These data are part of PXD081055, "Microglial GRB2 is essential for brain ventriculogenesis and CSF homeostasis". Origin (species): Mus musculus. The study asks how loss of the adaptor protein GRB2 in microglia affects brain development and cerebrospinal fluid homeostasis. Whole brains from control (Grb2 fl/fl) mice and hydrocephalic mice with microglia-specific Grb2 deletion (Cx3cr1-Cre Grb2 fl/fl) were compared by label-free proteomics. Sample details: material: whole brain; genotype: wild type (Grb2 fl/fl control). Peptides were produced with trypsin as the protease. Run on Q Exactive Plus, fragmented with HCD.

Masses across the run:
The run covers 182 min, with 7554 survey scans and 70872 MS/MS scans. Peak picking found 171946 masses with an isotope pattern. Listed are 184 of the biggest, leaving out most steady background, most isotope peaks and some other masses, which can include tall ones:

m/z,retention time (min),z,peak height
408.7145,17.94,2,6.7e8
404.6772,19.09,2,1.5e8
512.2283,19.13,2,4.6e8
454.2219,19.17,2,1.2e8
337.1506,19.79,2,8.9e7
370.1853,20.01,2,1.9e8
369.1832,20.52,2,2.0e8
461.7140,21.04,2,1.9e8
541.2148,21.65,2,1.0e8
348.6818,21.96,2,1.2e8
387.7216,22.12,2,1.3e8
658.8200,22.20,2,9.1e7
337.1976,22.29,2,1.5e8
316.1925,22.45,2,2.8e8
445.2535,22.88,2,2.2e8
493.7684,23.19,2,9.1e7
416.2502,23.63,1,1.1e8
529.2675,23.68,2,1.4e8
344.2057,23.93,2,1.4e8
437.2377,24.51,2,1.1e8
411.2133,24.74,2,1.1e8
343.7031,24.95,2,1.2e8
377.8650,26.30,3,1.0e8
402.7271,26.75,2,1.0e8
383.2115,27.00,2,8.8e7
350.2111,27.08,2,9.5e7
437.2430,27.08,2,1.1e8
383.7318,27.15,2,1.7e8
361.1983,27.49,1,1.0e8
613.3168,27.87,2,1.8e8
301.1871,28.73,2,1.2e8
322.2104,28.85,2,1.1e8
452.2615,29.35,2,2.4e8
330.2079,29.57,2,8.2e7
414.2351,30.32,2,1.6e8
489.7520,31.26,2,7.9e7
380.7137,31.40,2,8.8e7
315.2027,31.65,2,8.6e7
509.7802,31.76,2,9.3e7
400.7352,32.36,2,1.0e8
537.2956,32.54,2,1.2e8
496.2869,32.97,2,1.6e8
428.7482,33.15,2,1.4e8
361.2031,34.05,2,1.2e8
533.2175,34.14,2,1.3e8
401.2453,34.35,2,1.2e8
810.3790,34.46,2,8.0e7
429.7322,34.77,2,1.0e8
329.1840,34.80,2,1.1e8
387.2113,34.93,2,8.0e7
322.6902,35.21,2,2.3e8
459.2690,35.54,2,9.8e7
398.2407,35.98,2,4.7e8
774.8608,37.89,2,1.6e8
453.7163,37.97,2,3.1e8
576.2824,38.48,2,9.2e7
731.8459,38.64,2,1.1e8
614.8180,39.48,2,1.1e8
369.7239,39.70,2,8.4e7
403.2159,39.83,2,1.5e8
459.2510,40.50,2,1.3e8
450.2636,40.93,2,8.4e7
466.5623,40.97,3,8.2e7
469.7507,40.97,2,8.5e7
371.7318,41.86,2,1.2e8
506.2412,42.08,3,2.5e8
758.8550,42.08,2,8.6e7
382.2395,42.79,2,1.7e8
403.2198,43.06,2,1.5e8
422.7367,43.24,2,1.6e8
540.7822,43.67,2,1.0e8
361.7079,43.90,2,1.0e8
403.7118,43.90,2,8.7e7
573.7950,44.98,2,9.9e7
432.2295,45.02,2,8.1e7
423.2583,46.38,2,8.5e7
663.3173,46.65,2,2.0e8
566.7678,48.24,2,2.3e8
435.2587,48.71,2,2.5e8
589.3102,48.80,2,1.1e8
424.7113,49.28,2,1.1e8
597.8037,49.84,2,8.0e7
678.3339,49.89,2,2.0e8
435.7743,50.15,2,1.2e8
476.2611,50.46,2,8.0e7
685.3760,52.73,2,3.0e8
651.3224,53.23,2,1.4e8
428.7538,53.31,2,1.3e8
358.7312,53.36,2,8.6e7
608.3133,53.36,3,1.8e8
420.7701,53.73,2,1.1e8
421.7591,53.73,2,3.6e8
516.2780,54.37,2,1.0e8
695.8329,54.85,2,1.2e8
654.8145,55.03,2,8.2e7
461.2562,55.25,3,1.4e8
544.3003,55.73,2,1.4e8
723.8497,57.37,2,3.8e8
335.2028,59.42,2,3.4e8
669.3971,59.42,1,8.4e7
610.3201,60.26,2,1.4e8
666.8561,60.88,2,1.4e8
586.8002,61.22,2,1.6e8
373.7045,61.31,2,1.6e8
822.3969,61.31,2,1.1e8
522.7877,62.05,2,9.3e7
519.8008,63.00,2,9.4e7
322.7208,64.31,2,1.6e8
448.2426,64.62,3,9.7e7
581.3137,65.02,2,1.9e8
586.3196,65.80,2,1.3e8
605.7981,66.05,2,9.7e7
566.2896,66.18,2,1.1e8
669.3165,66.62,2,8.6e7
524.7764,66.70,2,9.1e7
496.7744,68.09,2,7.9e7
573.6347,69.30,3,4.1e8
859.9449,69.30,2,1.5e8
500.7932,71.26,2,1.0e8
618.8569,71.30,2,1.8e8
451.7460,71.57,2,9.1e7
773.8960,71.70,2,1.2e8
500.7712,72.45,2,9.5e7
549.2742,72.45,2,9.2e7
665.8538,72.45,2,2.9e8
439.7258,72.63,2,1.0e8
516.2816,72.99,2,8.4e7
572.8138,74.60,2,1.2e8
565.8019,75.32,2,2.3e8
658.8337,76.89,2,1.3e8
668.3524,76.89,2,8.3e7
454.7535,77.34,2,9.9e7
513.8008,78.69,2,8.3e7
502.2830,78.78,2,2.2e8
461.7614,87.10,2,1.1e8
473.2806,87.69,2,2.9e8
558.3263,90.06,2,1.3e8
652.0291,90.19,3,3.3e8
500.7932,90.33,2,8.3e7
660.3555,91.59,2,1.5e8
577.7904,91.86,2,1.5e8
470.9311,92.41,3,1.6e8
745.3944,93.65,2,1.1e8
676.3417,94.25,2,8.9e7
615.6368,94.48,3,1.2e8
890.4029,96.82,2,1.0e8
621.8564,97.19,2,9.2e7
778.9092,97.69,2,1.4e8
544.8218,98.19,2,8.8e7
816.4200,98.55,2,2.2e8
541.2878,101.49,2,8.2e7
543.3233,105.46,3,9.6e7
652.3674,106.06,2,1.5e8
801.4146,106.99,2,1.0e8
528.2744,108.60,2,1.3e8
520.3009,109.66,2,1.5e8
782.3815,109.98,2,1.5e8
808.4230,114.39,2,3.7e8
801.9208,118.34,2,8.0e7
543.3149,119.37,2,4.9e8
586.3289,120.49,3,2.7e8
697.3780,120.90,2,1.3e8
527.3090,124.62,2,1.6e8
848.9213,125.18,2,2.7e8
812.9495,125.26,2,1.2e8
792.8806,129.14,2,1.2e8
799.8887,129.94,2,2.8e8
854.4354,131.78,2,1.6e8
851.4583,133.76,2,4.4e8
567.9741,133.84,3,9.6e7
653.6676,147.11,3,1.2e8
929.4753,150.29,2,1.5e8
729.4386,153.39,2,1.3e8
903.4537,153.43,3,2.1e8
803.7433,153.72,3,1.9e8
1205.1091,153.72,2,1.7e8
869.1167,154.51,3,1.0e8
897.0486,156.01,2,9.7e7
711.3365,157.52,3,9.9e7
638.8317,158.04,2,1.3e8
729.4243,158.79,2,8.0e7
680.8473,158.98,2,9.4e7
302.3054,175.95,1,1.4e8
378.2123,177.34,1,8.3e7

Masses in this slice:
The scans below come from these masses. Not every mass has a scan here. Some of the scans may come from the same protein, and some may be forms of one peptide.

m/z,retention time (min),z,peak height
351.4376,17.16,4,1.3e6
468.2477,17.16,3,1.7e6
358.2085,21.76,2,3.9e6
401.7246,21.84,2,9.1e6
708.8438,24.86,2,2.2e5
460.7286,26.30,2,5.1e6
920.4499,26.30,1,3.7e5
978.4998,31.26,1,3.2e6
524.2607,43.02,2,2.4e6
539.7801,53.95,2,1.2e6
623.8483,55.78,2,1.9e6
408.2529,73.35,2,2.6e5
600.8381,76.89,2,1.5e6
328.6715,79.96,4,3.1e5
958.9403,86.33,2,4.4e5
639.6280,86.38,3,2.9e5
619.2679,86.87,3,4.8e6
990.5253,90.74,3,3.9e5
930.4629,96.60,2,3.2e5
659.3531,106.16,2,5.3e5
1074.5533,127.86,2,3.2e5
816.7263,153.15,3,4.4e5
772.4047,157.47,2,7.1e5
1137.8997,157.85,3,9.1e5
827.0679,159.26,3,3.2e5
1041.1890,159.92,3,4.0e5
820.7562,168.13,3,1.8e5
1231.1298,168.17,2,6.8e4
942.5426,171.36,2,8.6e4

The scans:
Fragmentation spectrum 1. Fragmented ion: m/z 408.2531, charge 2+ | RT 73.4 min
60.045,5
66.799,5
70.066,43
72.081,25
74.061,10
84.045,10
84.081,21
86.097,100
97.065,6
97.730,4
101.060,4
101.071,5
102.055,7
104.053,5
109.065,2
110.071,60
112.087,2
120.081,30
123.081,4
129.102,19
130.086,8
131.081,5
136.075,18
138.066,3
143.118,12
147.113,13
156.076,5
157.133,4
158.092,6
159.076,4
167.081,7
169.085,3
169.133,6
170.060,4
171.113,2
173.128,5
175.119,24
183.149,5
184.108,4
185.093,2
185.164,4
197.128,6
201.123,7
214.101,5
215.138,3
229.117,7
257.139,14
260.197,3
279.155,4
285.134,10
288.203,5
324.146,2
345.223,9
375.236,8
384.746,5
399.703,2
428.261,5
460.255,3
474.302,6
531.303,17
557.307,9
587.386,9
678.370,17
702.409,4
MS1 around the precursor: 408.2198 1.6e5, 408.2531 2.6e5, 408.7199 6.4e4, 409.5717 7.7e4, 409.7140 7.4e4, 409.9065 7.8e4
Candidates:
1. LDLVISR (prob. 50%)
2. LDLVLSR (prob. 50%)
Mass alone cannot separate the I and L versions.
Annotated peaks for the leading candidate: 60.045 = S immonium, 72.081 = V immonium, 86.097 = L/I immonium, 112.087 = R-NH3 immonium, 158.092 = y1-NH3, 175.119 = y1, 201.123 = a2, 229.117 = b2, 375.236 = y3, 474.302 = y4, 587.386 = y5, 702.409 = y6

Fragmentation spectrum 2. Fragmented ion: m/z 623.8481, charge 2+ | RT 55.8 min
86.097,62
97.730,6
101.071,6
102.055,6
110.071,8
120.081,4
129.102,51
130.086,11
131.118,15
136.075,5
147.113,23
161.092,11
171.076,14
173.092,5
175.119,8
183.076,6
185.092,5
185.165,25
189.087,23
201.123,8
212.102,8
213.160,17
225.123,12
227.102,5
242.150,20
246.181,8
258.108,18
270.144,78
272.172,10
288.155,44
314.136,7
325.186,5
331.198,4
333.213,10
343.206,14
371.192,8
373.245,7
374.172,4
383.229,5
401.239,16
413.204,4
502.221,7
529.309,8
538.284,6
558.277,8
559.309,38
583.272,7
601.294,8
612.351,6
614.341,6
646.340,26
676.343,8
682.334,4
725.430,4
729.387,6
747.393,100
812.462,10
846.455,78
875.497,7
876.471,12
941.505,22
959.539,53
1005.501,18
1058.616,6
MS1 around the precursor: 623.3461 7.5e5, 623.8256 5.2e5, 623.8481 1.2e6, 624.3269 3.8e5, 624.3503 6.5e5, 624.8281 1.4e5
Candidates:
1. TSVIVTSPESVK (prob. 99%)
Annotated peaks: 86.097 = L/I immonium, 102.055 = E immonium, 129.102 = y1-H2O, 130.086 = y1-NH3, 147.113 = y1, 161.092 = a2, 171.076 = b2-H2O, 185.092 = internal SP, 185.165 = internal VI-CO, 189.087 = b2, 201.123 = internal VT, 213.160 = internal VI, 227.102 = internal PE, 246.181 = y2, 270.144 = b3-H2O, 288.155 = b3, 314.136 = internal SPE, 333.213 = y3, 373.245 = a4, 383.229 = b4-H2O, 401.239 = b4, 413.204 = internal PESV, 559.309 = y5, 646.340 = y6, 747.393 = y7, 846.455 = y8, 959.539 = y9, 1058.616 = y10
Looks chimeric with: LQESLM(+15.99)SVAPR (2+, m/z 623.83): 175.119 = y1, 242.150 = b2, 272.172 = y2, 343.206 = y3, 371.192 = b3, 529.309 = y5, 676.343 = y6, 1005.501 = y9

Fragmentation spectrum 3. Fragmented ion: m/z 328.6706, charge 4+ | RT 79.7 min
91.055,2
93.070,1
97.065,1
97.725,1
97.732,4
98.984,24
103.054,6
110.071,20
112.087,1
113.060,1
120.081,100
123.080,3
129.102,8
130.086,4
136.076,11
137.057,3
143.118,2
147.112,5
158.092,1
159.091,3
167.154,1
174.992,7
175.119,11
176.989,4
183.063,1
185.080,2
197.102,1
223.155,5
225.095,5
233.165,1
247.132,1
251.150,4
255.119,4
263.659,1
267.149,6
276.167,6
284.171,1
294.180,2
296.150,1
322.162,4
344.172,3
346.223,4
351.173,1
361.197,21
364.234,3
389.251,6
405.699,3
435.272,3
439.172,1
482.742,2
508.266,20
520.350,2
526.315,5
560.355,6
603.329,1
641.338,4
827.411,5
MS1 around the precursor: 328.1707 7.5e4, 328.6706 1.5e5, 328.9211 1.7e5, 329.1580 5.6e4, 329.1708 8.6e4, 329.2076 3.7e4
Candidates:
1. FLSHWDHITR (prob. 99%)
Annotated peaks: 110.071 = H immonium, 112.087 = R-NH3 immonium, 120.081 = F immonium, 158.092 = y1-NH3, 159.091 = W immonium, 175.119 = y1, 223.155 = internal HI-CO, 233.165 = a2, 251.150 = internal HI, 263.659 = y4(2+), 276.167 = y2, 322.162 = y7(3+), 351.173 = y8(3+), 389.251 = y3, 405.699 = y6-NH3(2+), 439.172 = internal HWD, 482.742 = y7(2+), 526.315 = y4, 641.338 = y5, 827.411 = y6

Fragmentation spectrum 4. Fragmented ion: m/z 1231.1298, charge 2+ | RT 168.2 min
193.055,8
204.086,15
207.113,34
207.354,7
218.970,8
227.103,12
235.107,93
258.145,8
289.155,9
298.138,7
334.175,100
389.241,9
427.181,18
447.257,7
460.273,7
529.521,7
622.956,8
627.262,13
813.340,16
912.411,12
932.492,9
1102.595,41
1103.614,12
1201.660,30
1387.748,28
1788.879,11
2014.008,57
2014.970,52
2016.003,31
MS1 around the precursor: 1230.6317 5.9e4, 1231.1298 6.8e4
Candidates:
1. SFVIPEAEAEWVGLTLEEALEK as its M+1 isotope (prob. 90%)
Annotated peaks: 207.113 = a2, 227.103 = internal PE, 235.107 = b2, 258.145 = y2-H2O, 298.138 = internal PEA, 334.175 = b3, 389.241 = y3, 427.181 = internal PEAE, 447.257 = b4, 460.273 = y4, 627.262 = internal PEAEAE, 932.492 = y8, 1102.595 = y10, 1201.660 = y11, 1387.748 = y12, 2014.008 = y18

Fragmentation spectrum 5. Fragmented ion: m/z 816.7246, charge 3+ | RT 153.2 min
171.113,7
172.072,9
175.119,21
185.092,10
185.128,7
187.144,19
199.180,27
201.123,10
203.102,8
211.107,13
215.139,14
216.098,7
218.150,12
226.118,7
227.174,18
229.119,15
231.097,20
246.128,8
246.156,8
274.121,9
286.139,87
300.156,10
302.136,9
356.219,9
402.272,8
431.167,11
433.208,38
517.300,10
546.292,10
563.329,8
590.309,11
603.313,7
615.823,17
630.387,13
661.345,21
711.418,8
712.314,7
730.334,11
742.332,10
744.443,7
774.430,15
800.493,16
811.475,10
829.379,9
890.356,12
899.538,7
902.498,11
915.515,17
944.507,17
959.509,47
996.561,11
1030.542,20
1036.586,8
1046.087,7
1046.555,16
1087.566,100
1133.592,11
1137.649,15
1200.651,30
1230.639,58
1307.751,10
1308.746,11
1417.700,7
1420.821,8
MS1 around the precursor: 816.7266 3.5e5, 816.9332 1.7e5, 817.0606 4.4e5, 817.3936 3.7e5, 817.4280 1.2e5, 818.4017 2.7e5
Candidates:
1. TEAEEGLC(+57.02)LSQPSMDGILDAIAK (prob. 99%)
Annotated peaks: 201.123 = y2-NH3, 203.102 = a2, 218.150 = y2, 231.097 = b2, 286.139 = internal DGI, 300.156 = internal EGL, 302.136 = b3, 402.272 = y4, 517.300 = y5, 615.823 = y12(2+), 630.387 = y6, 712.314 = b7-H2O, 730.334 = b7, 800.493 = y8, 890.356 = b8, 915.515 = y9, 1046.555 = y10, 1133.592 = y11, 1230.639 = y12

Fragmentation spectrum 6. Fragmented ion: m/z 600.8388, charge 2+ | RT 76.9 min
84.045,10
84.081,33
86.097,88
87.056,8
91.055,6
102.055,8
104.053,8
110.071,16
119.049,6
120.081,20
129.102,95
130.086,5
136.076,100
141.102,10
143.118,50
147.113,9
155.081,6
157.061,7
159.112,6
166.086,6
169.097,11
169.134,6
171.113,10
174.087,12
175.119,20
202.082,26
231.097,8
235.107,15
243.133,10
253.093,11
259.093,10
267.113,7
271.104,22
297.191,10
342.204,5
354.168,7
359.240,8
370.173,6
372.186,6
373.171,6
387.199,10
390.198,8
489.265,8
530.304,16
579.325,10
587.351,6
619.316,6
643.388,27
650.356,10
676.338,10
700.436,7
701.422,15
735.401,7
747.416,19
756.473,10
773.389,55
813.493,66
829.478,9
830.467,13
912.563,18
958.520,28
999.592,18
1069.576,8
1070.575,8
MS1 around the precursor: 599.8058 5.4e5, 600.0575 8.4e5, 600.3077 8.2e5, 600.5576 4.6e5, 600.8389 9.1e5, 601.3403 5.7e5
Candidates:
1. NSSVGLIQLNR (prob. 99%)
Annotated peaks: 84.045 = Q-NH3 immonium, 86.097 = L/I immonium, 87.056 = a1, 174.087 = a2, 175.119 = y1, 202.082 = b2, 271.104 = b3-H2O, 370.173 = b4-H2O, 530.304 = y4, 643.388 = y5, 756.473 = y6, 813.493 = y7, 912.563 = y8, 999.592 = y9

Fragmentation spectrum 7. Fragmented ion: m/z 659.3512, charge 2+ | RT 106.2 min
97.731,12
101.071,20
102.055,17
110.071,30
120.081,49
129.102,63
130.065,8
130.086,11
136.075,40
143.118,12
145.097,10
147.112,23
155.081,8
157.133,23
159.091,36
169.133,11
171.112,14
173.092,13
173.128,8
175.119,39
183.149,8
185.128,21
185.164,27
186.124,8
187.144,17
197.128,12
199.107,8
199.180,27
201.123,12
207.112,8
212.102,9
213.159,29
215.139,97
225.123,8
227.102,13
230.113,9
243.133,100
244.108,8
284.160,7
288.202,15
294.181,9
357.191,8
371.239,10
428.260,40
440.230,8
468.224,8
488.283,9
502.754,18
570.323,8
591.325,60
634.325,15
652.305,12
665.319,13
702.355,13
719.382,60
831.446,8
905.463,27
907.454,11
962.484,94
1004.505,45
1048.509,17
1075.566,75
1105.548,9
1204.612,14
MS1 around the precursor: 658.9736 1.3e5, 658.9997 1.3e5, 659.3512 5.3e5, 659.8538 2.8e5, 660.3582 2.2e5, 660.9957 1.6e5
Candidates:
1. IELGWQYGPVR (prob. 99%)
Annotated peaks: 101.071 = Q immonium, 102.055 = E immonium, 136.075 = Y immonium, 143.118 = internal LG-CO, 155.081 = internal GP, 159.091 = W immonium, 169.133 = internal PV-CO, 171.112 = internal LG, 175.119 = y1, 197.128 = internal PV, 215.139 = a2, 225.123 = b2-H2O, 243.133 = b2, 244.108 = internal GW, 357.191 = internal LGW, 371.239 = y3, 428.260 = y4, 591.325 = y5, 702.355 = y6-NH3, 719.382 = y6, 905.463 = y7, 962.484 = y8, 1075.566 = y9, 1204.612 = y10

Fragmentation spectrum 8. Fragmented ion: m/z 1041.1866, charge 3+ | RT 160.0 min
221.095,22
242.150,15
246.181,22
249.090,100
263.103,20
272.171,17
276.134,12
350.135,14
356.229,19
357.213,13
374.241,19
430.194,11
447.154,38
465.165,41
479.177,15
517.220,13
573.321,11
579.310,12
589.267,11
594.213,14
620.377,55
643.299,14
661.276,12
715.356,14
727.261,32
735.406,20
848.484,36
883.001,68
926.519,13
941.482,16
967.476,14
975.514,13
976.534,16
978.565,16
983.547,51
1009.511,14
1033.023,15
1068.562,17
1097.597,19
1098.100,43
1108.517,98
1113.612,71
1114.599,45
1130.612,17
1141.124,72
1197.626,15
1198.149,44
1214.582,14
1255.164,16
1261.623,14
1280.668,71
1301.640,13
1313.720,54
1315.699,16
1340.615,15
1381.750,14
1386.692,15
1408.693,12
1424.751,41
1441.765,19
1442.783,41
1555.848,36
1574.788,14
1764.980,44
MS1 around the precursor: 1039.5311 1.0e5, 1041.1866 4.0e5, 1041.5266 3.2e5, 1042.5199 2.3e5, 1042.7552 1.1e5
Candidates:
1. M(+15.99)TTDFDLSLDNSPLLQSIHQLDFVQVK as its M+1 isotope (prob. 75%)
Annotated peaks: 221.095 = a2, 242.150 = internal LQ, 246.181 = y2, 249.090 = b2, 263.103 = internal DF, 350.135 = b3, 356.229 = y3-H2O, 357.213 = y3-NH3, 374.241 = y3, 430.194 = internal SLDN, 447.154 = b4-H2O, 465.165 = b4, 479.177 = internal TDFD, 594.213 = b5-H2O, 620.377 = y5, 727.261 = b6, 735.406 = y6, 848.484 = y7, 883.001 = y15(2+), 926.519 = y16(2+), 976.534 = y8, 983.547 = y17(2+), 1097.597 = y19(2+), 1098.100 = y19(2+) iso1, 1113.612 = y9, 1141.124 = y20(2+), 1255.164 = y22(2+), 1313.720 = y11, 1424.751 = y12-NH3, 1441.765 = y12, 1764.980 = y15

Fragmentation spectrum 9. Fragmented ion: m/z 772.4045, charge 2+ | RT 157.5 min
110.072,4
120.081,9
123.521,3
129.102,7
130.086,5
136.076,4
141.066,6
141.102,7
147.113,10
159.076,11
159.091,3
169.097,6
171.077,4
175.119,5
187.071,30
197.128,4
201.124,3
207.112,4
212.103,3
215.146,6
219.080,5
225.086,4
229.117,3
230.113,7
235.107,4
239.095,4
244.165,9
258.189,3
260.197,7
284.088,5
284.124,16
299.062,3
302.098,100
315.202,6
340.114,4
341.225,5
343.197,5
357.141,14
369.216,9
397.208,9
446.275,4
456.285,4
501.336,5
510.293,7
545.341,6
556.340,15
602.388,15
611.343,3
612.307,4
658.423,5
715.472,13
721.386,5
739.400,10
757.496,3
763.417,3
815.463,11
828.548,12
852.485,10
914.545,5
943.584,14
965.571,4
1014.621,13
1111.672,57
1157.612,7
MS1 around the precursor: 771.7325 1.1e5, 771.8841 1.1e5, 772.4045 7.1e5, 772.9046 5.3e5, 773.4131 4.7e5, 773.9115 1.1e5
Candidates:
1. GEDMPADILTQILK (prob. 99%)
Annotated peaks: 129.102 = y1-H2O, 130.086 = y1-NH3, 141.102 = internal PA-CO, 147.113 = y1, 159.076 = a2, 169.097 = internal PA, 187.071 = b2, 201.124 = internal DI-CO, 212.103 = internal TQ-H2O, 229.117 = internal DI, 230.113 = internal TQ, 260.197 = y2, 284.088 = b3-H2O, 284.124 = internal PAD, 302.098 = b3, 343.197 = internal LTQ, 397.208 = internal PADI, 456.285 = internal ILTQ, 501.336 = y4, 510.293 = internal PADIL, 556.340 = y10(2+), 602.388 = y5, 611.343 = internal PADILT, 715.472 = y6, 828.548 = y7, 943.584 = y8, 1014.621 = y9, 1111.672 = y10

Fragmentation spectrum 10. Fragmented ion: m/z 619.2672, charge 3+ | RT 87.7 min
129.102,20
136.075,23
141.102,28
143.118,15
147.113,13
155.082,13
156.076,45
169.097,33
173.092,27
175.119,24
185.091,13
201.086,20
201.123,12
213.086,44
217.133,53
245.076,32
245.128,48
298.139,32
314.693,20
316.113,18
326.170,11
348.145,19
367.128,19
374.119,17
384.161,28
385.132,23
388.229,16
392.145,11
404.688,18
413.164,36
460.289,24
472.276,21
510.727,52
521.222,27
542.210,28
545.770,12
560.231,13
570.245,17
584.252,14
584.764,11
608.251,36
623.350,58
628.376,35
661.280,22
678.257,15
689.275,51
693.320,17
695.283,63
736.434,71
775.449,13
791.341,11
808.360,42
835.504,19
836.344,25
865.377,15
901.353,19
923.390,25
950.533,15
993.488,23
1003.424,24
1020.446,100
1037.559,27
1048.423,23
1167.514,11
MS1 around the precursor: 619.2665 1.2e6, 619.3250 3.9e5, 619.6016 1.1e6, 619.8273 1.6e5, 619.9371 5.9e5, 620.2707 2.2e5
Candidates: no reliable match

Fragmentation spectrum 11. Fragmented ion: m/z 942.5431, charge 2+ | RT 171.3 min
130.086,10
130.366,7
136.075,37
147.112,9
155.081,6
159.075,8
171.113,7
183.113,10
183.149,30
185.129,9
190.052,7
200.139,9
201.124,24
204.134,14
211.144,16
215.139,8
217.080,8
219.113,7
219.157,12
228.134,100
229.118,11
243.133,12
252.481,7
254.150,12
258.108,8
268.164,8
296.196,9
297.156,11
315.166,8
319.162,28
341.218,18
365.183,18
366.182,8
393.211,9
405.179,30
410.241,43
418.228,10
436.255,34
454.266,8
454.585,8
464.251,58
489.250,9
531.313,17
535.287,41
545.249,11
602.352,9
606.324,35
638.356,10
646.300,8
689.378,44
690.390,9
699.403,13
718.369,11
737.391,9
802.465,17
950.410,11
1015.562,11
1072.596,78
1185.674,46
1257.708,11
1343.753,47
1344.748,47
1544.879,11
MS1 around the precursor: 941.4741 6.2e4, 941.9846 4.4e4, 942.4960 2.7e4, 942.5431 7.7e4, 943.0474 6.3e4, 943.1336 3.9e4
Candidates:
1. INLSLSALGNVISALVDGK (prob. 99%)
Annotated peaks: 130.086 = y1-NH3, 147.112 = y1, 159.075 = internal SA, 171.113 = internal LG, 183.113 = internal LS-H2O, 185.129 = internal AL, 200.139 = a2, 201.124 = internal LS, 204.134 = y2, 228.134 = b2, 297.156 = internal NLS-H2O, 315.166 = internal NLS, 319.162 = y3, 341.218 = b3, 410.241 = b4-H2O, 418.228 = y4, 531.313 = y5, 602.352 = y6, 689.378 = y7, 699.403 = b7, 802.465 = y8, 1072.596 = y11, 1185.674 = y12, 1343.753 = y14, 1344.748 = y14 iso1

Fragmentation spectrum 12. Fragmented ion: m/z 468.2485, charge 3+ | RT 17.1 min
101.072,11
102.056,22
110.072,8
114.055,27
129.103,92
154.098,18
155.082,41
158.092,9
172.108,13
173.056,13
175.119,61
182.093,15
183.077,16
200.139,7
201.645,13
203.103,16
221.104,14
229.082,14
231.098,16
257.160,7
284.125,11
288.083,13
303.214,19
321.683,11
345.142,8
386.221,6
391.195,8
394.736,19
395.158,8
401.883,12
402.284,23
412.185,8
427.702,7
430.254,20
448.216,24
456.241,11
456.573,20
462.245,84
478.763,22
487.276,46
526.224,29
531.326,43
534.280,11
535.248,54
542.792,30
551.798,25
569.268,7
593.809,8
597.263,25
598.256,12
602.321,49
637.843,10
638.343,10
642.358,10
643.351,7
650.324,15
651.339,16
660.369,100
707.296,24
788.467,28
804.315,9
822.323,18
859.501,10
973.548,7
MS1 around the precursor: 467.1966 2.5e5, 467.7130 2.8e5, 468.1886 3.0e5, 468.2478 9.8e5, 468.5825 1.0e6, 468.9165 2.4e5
Candidates:
1. QATENAKEEVKR (prob. 99%)
Annotated peaks: 101.072 = a1, 102.056 = E immonium, 158.092 = y1-NH3, 172.108 = a2, 175.119 = y1, 182.093 = b2-H2O, 183.077 = b2-NH3, 200.139 = internal AK, 201.645 = y3(2+), 203.103 = internal TE-CO, 231.098 = internal TE, 257.160 = y4-H2O(2+), 284.125 = b3-NH3, 303.214 = y2, 321.683 = y5-H2O(2+), 345.142 = internal TEN, 386.221 = y6-NH3(2+), 394.736 = y6(2+), 401.883 = y10(3+), 402.284 = y3, 412.185 = b4-H2O, 427.702 = b8-H2O(2+), 430.254 = y7(2+), 462.245 = prec-H2O(3+), 478.763 = y8-NH3(2+), 487.276 = y8(2+), 526.224 = b5-H2O, 531.326 = y4, 542.792 = y9-H2O(2+), 551.798 = y9(2+), 593.809 = y10-NH3(2+), 597.263 = b6-H2O, 602.321 = y10(2+), 637.843 = y11(2+), 638.343 = y11(2+) iso1, 642.358 = y5-H2O, 660.369 = y5, 788.467 = y6, 859.501 = y7, 973.548 = y8

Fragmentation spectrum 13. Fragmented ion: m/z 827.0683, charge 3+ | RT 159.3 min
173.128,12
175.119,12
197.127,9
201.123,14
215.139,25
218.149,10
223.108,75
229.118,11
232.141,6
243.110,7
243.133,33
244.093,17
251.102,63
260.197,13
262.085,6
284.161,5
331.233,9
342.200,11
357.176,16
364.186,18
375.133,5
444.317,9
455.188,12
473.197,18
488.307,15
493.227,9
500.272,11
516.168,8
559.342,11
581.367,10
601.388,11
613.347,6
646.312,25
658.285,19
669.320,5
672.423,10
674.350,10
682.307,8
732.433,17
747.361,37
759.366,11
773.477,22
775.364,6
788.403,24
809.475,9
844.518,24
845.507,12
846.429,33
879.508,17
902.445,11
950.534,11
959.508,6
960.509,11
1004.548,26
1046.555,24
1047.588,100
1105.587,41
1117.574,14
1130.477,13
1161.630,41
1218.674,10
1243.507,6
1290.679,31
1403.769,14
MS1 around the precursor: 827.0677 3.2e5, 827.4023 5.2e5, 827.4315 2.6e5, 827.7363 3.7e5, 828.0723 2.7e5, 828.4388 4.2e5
Candidates:
1. ADGQTPVSMQDMLTC(+57.02)ATIDILAK (prob. 99%)
Annotated peaks: 201.123 = y2-NH3, 218.149 = y2, 244.093 = b3, 284.161 = internal PVS, 331.233 = y3, 342.200 = internal IDI, 375.133 = internal MQD, 444.317 = y4, 455.188 = b5-H2O, 473.197 = b5, 559.342 = y5, 658.285 = internal PVSMQD, 669.320 = b7, 672.423 = y6, 773.477 = y7, 844.518 = y8, 1004.548 = y9, 1105.587 = y10, 1130.477 = b11, 1218.674 = y11, 1243.507 = b12-H2O

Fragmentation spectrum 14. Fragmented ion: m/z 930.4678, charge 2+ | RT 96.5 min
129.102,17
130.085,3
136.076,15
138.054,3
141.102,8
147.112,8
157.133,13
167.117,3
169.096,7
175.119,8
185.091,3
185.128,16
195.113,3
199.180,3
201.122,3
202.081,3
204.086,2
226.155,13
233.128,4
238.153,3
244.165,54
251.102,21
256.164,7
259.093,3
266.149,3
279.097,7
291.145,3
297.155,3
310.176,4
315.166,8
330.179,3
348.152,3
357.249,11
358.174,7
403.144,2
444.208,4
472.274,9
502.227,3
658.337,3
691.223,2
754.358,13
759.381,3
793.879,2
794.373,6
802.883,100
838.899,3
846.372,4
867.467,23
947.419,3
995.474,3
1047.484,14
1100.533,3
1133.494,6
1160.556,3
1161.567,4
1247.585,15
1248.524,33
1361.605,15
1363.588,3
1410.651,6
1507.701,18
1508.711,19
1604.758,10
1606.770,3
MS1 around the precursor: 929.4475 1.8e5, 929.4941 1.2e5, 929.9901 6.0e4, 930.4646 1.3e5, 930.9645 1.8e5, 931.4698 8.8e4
Candidates:
1. AIAPPYSLC(+57.02)QTGEDLPK (prob. 99%)
Annotated peaks: 129.102 = y1-H2O, 130.085 = y1-NH3, 136.076 = Y immonium, 141.102 = internal AP-CO, 147.112 = y1, 157.133 = a2, 167.117 = b2-H2O, 169.096 = internal AP, 185.128 = b2, 195.113 = internal PP, 201.122 = internal SL, 226.155 = y2-H2O, 238.153 = b3-H2O, 244.165 = y2, 251.102 = internal YS, 256.164 = b3, 266.149 = internal APP, 348.152 = internal PYS, 357.249 = y3, 358.174 = internal PPY, 403.144 = internal TGED, 472.274 = y4, 658.337 = y6, 754.358 = y13(2+), 759.381 = y7, 793.879 = y14-H2O(2+), 794.373 = y14-NH3(2+), 802.883 = y14(2+), 1047.484 = y9, 1160.556 = y10, 1161.567 = y10 iso1, 1247.585 = y11, 1410.651 = y12, 1507.701 = y13, 1508.711 = y13 iso1, 1604.758 = y14

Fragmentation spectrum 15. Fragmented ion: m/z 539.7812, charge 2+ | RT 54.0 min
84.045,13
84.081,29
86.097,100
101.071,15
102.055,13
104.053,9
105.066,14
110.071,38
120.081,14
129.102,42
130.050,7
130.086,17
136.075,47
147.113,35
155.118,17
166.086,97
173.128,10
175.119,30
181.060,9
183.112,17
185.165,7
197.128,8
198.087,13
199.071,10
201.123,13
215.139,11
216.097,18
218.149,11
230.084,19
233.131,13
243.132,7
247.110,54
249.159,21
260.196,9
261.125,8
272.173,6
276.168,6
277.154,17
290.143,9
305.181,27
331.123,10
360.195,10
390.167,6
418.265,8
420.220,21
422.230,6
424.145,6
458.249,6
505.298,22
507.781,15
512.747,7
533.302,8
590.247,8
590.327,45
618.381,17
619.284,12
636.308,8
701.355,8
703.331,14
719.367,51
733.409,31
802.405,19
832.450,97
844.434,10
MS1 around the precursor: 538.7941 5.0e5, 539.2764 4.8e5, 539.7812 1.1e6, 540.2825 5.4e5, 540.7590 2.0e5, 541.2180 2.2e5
Candidates:
1. VM(+15.99)LEGISASR (prob. 99%)
Annotated peaks: 84.045 = E-H2O immonium, 86.097 = L/I immonium, 102.055 = E immonium, 104.053 = M immonium, 175.119 = y1, 183.112 = b2-CH4SO, 247.110 = b2, 360.195 = b3, 390.167 = internal M(+15.99)LE, 420.220 = y4, 507.781 = prec-CH4SO(2+), 533.302 = y5, 590.327 = y6, 701.355 = y7-H2O, 719.367 = y7, 832.450 = y8

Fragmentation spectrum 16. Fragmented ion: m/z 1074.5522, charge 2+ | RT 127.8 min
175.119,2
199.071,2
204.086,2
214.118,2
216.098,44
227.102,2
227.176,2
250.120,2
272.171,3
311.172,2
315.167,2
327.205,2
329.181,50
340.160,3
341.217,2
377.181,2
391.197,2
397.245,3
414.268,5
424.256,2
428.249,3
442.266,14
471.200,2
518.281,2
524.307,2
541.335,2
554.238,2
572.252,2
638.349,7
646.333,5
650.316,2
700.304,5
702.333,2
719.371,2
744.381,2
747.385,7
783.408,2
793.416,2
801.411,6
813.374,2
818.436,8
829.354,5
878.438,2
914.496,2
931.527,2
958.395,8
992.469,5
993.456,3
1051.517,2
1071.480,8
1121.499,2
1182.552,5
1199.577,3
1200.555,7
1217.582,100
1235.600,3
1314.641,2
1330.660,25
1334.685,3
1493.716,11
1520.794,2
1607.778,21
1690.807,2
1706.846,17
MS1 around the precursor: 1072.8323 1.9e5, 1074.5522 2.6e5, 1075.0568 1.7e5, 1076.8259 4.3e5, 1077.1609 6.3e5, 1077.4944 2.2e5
Candidates:
1. TNLIVNYLPQNMTQEELK (prob. 99%)
Annotated peaks: 199.071 = b2-NH3, 214.118 = internal VN, 216.098 = b2, 227.176 = internal LI, 311.172 = b3-H2O, 327.205 = internal IVN, 329.181 = b3, 340.160 = internal PQN, 341.217 = internal NLI, 377.181 = internal VNY, 391.197 = internal NYL, 414.268 = a4, 424.256 = b4-H2O, 442.266 = b4, 471.200 = internal PQNM, 518.281 = y4, 524.307 = b5-NH3, 541.335 = b5, 572.252 = internal PQNMT, 638.349 = b6-NH3, 646.333 = y5, 700.304 = internal PQNMTQ, 747.385 = y6, 801.411 = b7-NH3, 818.436 = b7, 878.438 = y7, 914.496 = b8-NH3, 931.527 = b8, 992.469 = y8, 1199.577 = y10-H2O, 1200.555 = y10-NH3, 1217.582 = y10, 1330.660 = y11, 1493.716 = y12, 1607.778 = y13, 1706.846 = y14

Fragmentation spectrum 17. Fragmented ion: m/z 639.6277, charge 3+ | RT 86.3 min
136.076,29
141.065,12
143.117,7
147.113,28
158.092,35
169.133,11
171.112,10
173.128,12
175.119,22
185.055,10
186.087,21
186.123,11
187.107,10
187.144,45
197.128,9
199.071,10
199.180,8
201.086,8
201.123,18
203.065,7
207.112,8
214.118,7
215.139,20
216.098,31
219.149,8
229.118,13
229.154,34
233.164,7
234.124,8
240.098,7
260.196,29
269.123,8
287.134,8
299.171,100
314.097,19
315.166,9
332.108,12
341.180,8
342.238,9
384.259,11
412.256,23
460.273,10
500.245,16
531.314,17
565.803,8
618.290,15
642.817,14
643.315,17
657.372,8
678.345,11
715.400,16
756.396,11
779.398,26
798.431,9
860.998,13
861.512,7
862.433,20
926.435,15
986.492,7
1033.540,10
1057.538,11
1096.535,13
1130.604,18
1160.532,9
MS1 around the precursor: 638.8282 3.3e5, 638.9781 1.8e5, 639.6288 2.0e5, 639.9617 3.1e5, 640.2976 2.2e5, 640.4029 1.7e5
Candidates:
1. NATNVEQSFM(+15.99)TM(+15.99)AAEIK (prob. 99%)
Annotated peaks: 147.113 = y1, 158.092 = a2, 186.087 = b2, 260.196 = y2, 269.123 = b3-H2O, 287.134 = b3, 315.166 = internal TNV, 460.273 = y4, 500.245 = b5, 531.314 = y5, 678.345 = y6, 715.400 = y7-CH4SO, 779.398 = y7, 862.433 = y8-CH4SO, 926.435 = y8, 1096.535 = y10-CH4SO, 1160.532 = y10

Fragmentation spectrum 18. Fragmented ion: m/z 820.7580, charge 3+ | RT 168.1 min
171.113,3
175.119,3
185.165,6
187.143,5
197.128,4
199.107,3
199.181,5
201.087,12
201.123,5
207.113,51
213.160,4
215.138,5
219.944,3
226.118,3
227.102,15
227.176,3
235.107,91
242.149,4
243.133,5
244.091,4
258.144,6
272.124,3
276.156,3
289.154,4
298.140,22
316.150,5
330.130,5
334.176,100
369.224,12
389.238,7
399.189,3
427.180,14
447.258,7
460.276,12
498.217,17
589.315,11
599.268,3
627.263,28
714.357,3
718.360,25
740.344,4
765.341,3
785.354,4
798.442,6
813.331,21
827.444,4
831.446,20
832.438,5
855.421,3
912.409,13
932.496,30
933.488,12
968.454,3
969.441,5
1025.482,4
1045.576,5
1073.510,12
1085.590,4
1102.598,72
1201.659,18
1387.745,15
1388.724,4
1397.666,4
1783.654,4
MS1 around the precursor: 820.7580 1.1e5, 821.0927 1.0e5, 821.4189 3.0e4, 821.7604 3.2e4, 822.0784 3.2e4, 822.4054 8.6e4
Candidates:
1. SFVIPEAEAEWVGLTLEEALEK (prob. 99%)
Annotated peaks: 171.113 = internal GL, 185.165 = internal VI-CO, 187.143 = internal LT-CO, 197.128 = internal LT-H2O, 199.107 = internal PE-CO, 201.087 = internal EA, 207.113 = a2, 213.160 = internal VI, 215.138 = internal LT, 227.102 = internal PE, 235.107 = b2, 243.133 = internal LE, 258.144 = y2-H2O, 272.124 = internal AEA, 276.156 = y2, 298.140 = internal PEA, 330.130 = internal EAE, 334.176 = b3, 389.238 = y3, 427.180 = internal PEAE, 447.258 = b4, 460.276 = y4, 498.217 = internal PEAEA, 589.315 = y5, 627.263 = internal PEAEAE, 718.360 = y6, 831.446 = y7, 855.421 = b8-H2O, 932.496 = y8, 1045.576 = y9, 1073.510 = b10, 1102.598 = y10, 1201.659 = y11, 1387.745 = y12, 1397.666 = b13-H2O

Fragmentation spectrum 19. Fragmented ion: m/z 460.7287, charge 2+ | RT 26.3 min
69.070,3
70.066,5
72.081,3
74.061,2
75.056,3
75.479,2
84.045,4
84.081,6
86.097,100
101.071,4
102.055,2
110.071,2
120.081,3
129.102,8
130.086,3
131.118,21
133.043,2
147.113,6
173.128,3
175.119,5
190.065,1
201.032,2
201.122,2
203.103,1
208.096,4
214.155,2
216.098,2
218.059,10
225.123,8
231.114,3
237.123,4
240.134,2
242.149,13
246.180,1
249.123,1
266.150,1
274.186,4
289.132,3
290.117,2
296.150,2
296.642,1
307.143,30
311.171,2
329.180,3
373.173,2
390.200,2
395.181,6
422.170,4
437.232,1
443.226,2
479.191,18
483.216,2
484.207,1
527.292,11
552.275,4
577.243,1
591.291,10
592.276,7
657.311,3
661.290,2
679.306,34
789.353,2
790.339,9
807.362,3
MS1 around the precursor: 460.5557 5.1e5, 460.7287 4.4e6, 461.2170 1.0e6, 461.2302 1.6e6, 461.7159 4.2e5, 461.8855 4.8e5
Candidates:
1. IQSLGDC(+57.02)K (prob. 99%)
Annotated peaks: 84.045 = Q-NH3 immonium, 84.081 = K-NH3 immonium, 86.097 = L/I immonium, 101.071 = Q immonium, 129.102 = y1-H2O, 130.086 = y1-NH3, 133.043 = C(cam) immonium, 147.113 = y1, 173.128 = internal SL-CO, 201.122 = internal SL, 214.155 = a2, 216.098 = internal QS, 225.123 = b2-NH3, 242.149 = b2, 289.132 = y2-H2O, 290.117 = y2-NH3, 296.642 = y5(2+), 307.143 = y2, 311.171 = b3-H2O, 329.180 = b3, 373.173 = internal SLGD, 395.181 = y7-H2O(2+), 422.170 = y3, 479.191 = y4, 592.276 = y5, 661.290 = y6-H2O, 679.306 = y6, 789.353 = y7-H2O, 790.339 = y7-NH3, 807.362 = y7

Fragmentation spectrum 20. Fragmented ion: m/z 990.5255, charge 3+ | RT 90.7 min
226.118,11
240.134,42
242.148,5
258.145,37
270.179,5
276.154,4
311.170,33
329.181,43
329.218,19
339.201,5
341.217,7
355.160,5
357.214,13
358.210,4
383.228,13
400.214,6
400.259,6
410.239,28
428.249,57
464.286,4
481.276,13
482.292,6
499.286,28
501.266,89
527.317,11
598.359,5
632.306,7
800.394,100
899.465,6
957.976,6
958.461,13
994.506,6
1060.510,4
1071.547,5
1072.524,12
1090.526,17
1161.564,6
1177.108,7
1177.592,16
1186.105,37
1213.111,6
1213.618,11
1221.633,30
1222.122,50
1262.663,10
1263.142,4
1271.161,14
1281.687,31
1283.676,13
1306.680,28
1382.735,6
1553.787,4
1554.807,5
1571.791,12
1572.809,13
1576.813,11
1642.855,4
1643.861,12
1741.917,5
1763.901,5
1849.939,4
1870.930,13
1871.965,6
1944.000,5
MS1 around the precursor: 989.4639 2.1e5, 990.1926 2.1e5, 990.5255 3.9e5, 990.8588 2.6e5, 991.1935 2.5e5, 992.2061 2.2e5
Candidates: no peptide assigned

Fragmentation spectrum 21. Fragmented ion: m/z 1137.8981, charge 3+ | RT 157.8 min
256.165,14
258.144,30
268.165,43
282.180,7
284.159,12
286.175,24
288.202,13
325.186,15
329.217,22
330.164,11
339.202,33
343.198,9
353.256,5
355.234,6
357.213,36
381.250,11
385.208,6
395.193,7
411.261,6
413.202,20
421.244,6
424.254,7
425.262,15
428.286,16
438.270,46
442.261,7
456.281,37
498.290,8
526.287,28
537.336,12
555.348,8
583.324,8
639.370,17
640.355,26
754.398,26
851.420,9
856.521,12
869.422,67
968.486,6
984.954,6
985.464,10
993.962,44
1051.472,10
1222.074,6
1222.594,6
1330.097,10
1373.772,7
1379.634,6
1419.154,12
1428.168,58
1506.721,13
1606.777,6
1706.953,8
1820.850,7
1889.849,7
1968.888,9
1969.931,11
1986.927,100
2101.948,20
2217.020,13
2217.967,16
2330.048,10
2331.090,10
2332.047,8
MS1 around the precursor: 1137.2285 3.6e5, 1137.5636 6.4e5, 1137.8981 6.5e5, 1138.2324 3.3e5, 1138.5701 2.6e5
Candidates:
1. VVSIGVPVSELLDDPCGPAGSLTSVEFCGGTHLR (prob. 90%)
Annotated peaks: 258.144 = internal SIG, 268.165 = b3-H2O, 284.159 = internal PVS, 286.175 = b3, 288.202 = y2, 330.164 = internal SEL, 357.213 = internal VSIG, 381.250 = b4-H2O, 413.202 = internal PVSE, 425.262 = y3, 428.286 = a5, 438.270 = b5-H2O, 456.281 = b5, 526.287 = internal PVSEL, 537.336 = b6-H2O, 555.348 = b6, 583.324 = y5, 639.370 = internal PVSELL, 640.355 = y6, 1506.721 = y14, 2332.047 = y23

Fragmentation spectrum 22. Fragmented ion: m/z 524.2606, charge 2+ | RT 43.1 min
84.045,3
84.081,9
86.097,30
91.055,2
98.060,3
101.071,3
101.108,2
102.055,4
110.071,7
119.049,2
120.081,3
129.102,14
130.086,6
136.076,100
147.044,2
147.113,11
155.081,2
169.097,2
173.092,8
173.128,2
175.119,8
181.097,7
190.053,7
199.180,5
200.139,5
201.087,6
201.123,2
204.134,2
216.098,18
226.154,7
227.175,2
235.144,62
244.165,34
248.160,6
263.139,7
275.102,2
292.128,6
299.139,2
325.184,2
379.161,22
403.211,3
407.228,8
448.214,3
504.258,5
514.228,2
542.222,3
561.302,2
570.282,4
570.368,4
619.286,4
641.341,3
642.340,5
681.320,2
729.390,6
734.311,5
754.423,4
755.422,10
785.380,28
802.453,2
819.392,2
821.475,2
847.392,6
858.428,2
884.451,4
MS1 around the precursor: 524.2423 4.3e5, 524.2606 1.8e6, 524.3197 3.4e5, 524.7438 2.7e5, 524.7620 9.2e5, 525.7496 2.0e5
Candidates:
1. YVSQYYPK (prob. 99%)
Annotated peaks: 84.045 = Q-NH3 immonium, 84.081 = K-NH3 immonium, 101.071 = Q immonium, 101.108 = K immonium, 129.102 = y1-H2O, 130.086 = y1-NH3, 136.076 = Y immonium, 147.113 = y1, 216.098 = internal SQ, 226.154 = y2-H2O, 235.144 = a2, 244.165 = y2, 263.139 = b2, 292.128 = internal QY, 379.161 = internal SQY, 407.228 = y3, 542.222 = internal SQYY, 681.320 = y5-NH3, 785.380 = y6, 884.451 = y7
Looks chimeric with: AELDDTPMR (2+, m/z 524.24): 175.119 = y1, 201.087 = b2, 403.211 = y3, 504.258 = y4, 619.286 = y5, 734.311 = y6, 847.392 = y7

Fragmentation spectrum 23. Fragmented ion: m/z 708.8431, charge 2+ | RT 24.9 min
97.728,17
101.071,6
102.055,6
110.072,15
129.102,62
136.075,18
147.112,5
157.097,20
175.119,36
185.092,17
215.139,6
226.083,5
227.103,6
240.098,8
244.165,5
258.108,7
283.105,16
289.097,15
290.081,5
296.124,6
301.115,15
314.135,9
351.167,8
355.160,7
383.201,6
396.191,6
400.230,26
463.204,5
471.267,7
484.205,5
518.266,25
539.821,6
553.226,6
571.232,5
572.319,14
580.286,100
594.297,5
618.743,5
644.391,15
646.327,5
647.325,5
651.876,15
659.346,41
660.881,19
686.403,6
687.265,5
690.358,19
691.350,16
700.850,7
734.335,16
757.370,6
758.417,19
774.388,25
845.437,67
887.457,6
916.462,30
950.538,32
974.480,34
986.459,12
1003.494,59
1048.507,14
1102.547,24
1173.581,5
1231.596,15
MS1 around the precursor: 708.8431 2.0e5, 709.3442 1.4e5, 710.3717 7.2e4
Candidates:
1. ENGLSAAQQGSAQR (prob. 99%)
Annotated peaks: 101.071 = Q immonium, 102.055 = a1, 175.119 = y1, 226.083 = b2-H2O, 283.105 = b3-H2O, 301.115 = b3, 396.191 = b4-H2O, 484.205 = b5-NH3, 518.266 = y5, 646.327 = y6, 757.370 = y7-NH3, 774.388 = y7, 845.437 = y8, 916.462 = y9, 986.459 = y10-NH3, 1003.494 = y10
Looks chimeric with: SPEQESVSTAPQR (2+, m/z 708.34): 185.092 = b2, 314.135 = b3, 400.230 = y3, 471.267 = y4, 572.319 = y5, 659.346 = y6, 758.417 = y7, 1102.547 = y10, 1231.596 = y11

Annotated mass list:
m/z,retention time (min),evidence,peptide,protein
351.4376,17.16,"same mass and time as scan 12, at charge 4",QATENAKEEVKR,Eef1g
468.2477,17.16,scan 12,QATENAKEEVKR,Eef1g
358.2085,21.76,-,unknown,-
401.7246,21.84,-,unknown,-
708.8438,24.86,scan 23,ENGLSAAQQGSAQR,Spire1
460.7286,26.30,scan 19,IQSLGDC(+57.02)K,Aars1
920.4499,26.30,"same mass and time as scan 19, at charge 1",IQSLGDC(+57.02)K,Aars1
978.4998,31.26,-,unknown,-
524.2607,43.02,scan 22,YVSQYYPK,Hp1bp3
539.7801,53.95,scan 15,VM(+15.99)LEGISASR,Cyp46a1
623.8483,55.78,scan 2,TSVIVTSPESVK,Cyp46a1
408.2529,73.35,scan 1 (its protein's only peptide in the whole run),LDLVISR (I or L uncertain),Grip1 (or a close relative) (rests on one peptide)
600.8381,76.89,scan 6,NSSVGLIQLNR,Echs1
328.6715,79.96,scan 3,FLSHWDHITR,Echs1
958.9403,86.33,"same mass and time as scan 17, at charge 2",NATNVEQSFM(+15.99)TM(+15.99)AAEIK,Rab1a
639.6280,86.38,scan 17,NATNVEQSFM(+15.99)TM(+15.99)AAEIK,Rab1a
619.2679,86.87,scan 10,unknown,-
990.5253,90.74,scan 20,unknown,-
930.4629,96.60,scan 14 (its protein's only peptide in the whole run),AIAPPYSLC(+57.02)QTGEDLPK,Otud4 (rests on one peptide)
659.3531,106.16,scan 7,IELGWQYGPVR,Ryr2
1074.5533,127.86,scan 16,TNLIVNYLPQNMTQEELK,Elavl2
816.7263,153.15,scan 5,TEAEEGLC(+57.02)LSQPSMDGILDAIAK,Exoc3
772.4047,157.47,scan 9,GEDMPADILTQILK,Cyp46a1
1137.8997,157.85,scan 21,VVSIGVPVSELLDDPCGPAGSLTSVEFCGGTHLR,Aars1
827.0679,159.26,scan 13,ADGQTPVSMQDMLTC(+57.02)ATIDILAK,Cyp46a1
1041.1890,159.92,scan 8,M(+15.99)TTDFDLSLDNSPLLQSIHQLDFVQVK as its M+1 isotope (uncertain),"Trim9, if the peptide is right"
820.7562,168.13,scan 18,SFVIPEAEAEWVGLTLEEALEK,Mrpl28
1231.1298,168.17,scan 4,SFVIPEAEAEWVGLTLEEALEK as its M+1 isotope,Mrpl28
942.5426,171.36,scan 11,INLSLSALGNVISALVDGK,Kif3b

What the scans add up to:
- Scans 2, 9, 13 and 15: 4 peptides of Cholesterol 24-hydroxylase (Cyp46a1, Q9WVK8). These scans cover residues 83-94, 172-194, 217-226 and 268-281 of its 500 residues.
- Scans 3 and 6: 2 peptides of Enoyl-CoA hydratase, mitochondrial (Echs1, Q8BH95). These scans cover residues 44-54 and 116-125 of its 290 residues.
- Scans 19 and 21: 2 peptides of Alanine--tRNA ligase, cytoplasmic (Aars1, Q8BGQ7). These scans cover residues 397-404 and 696-729 of its 968 residues.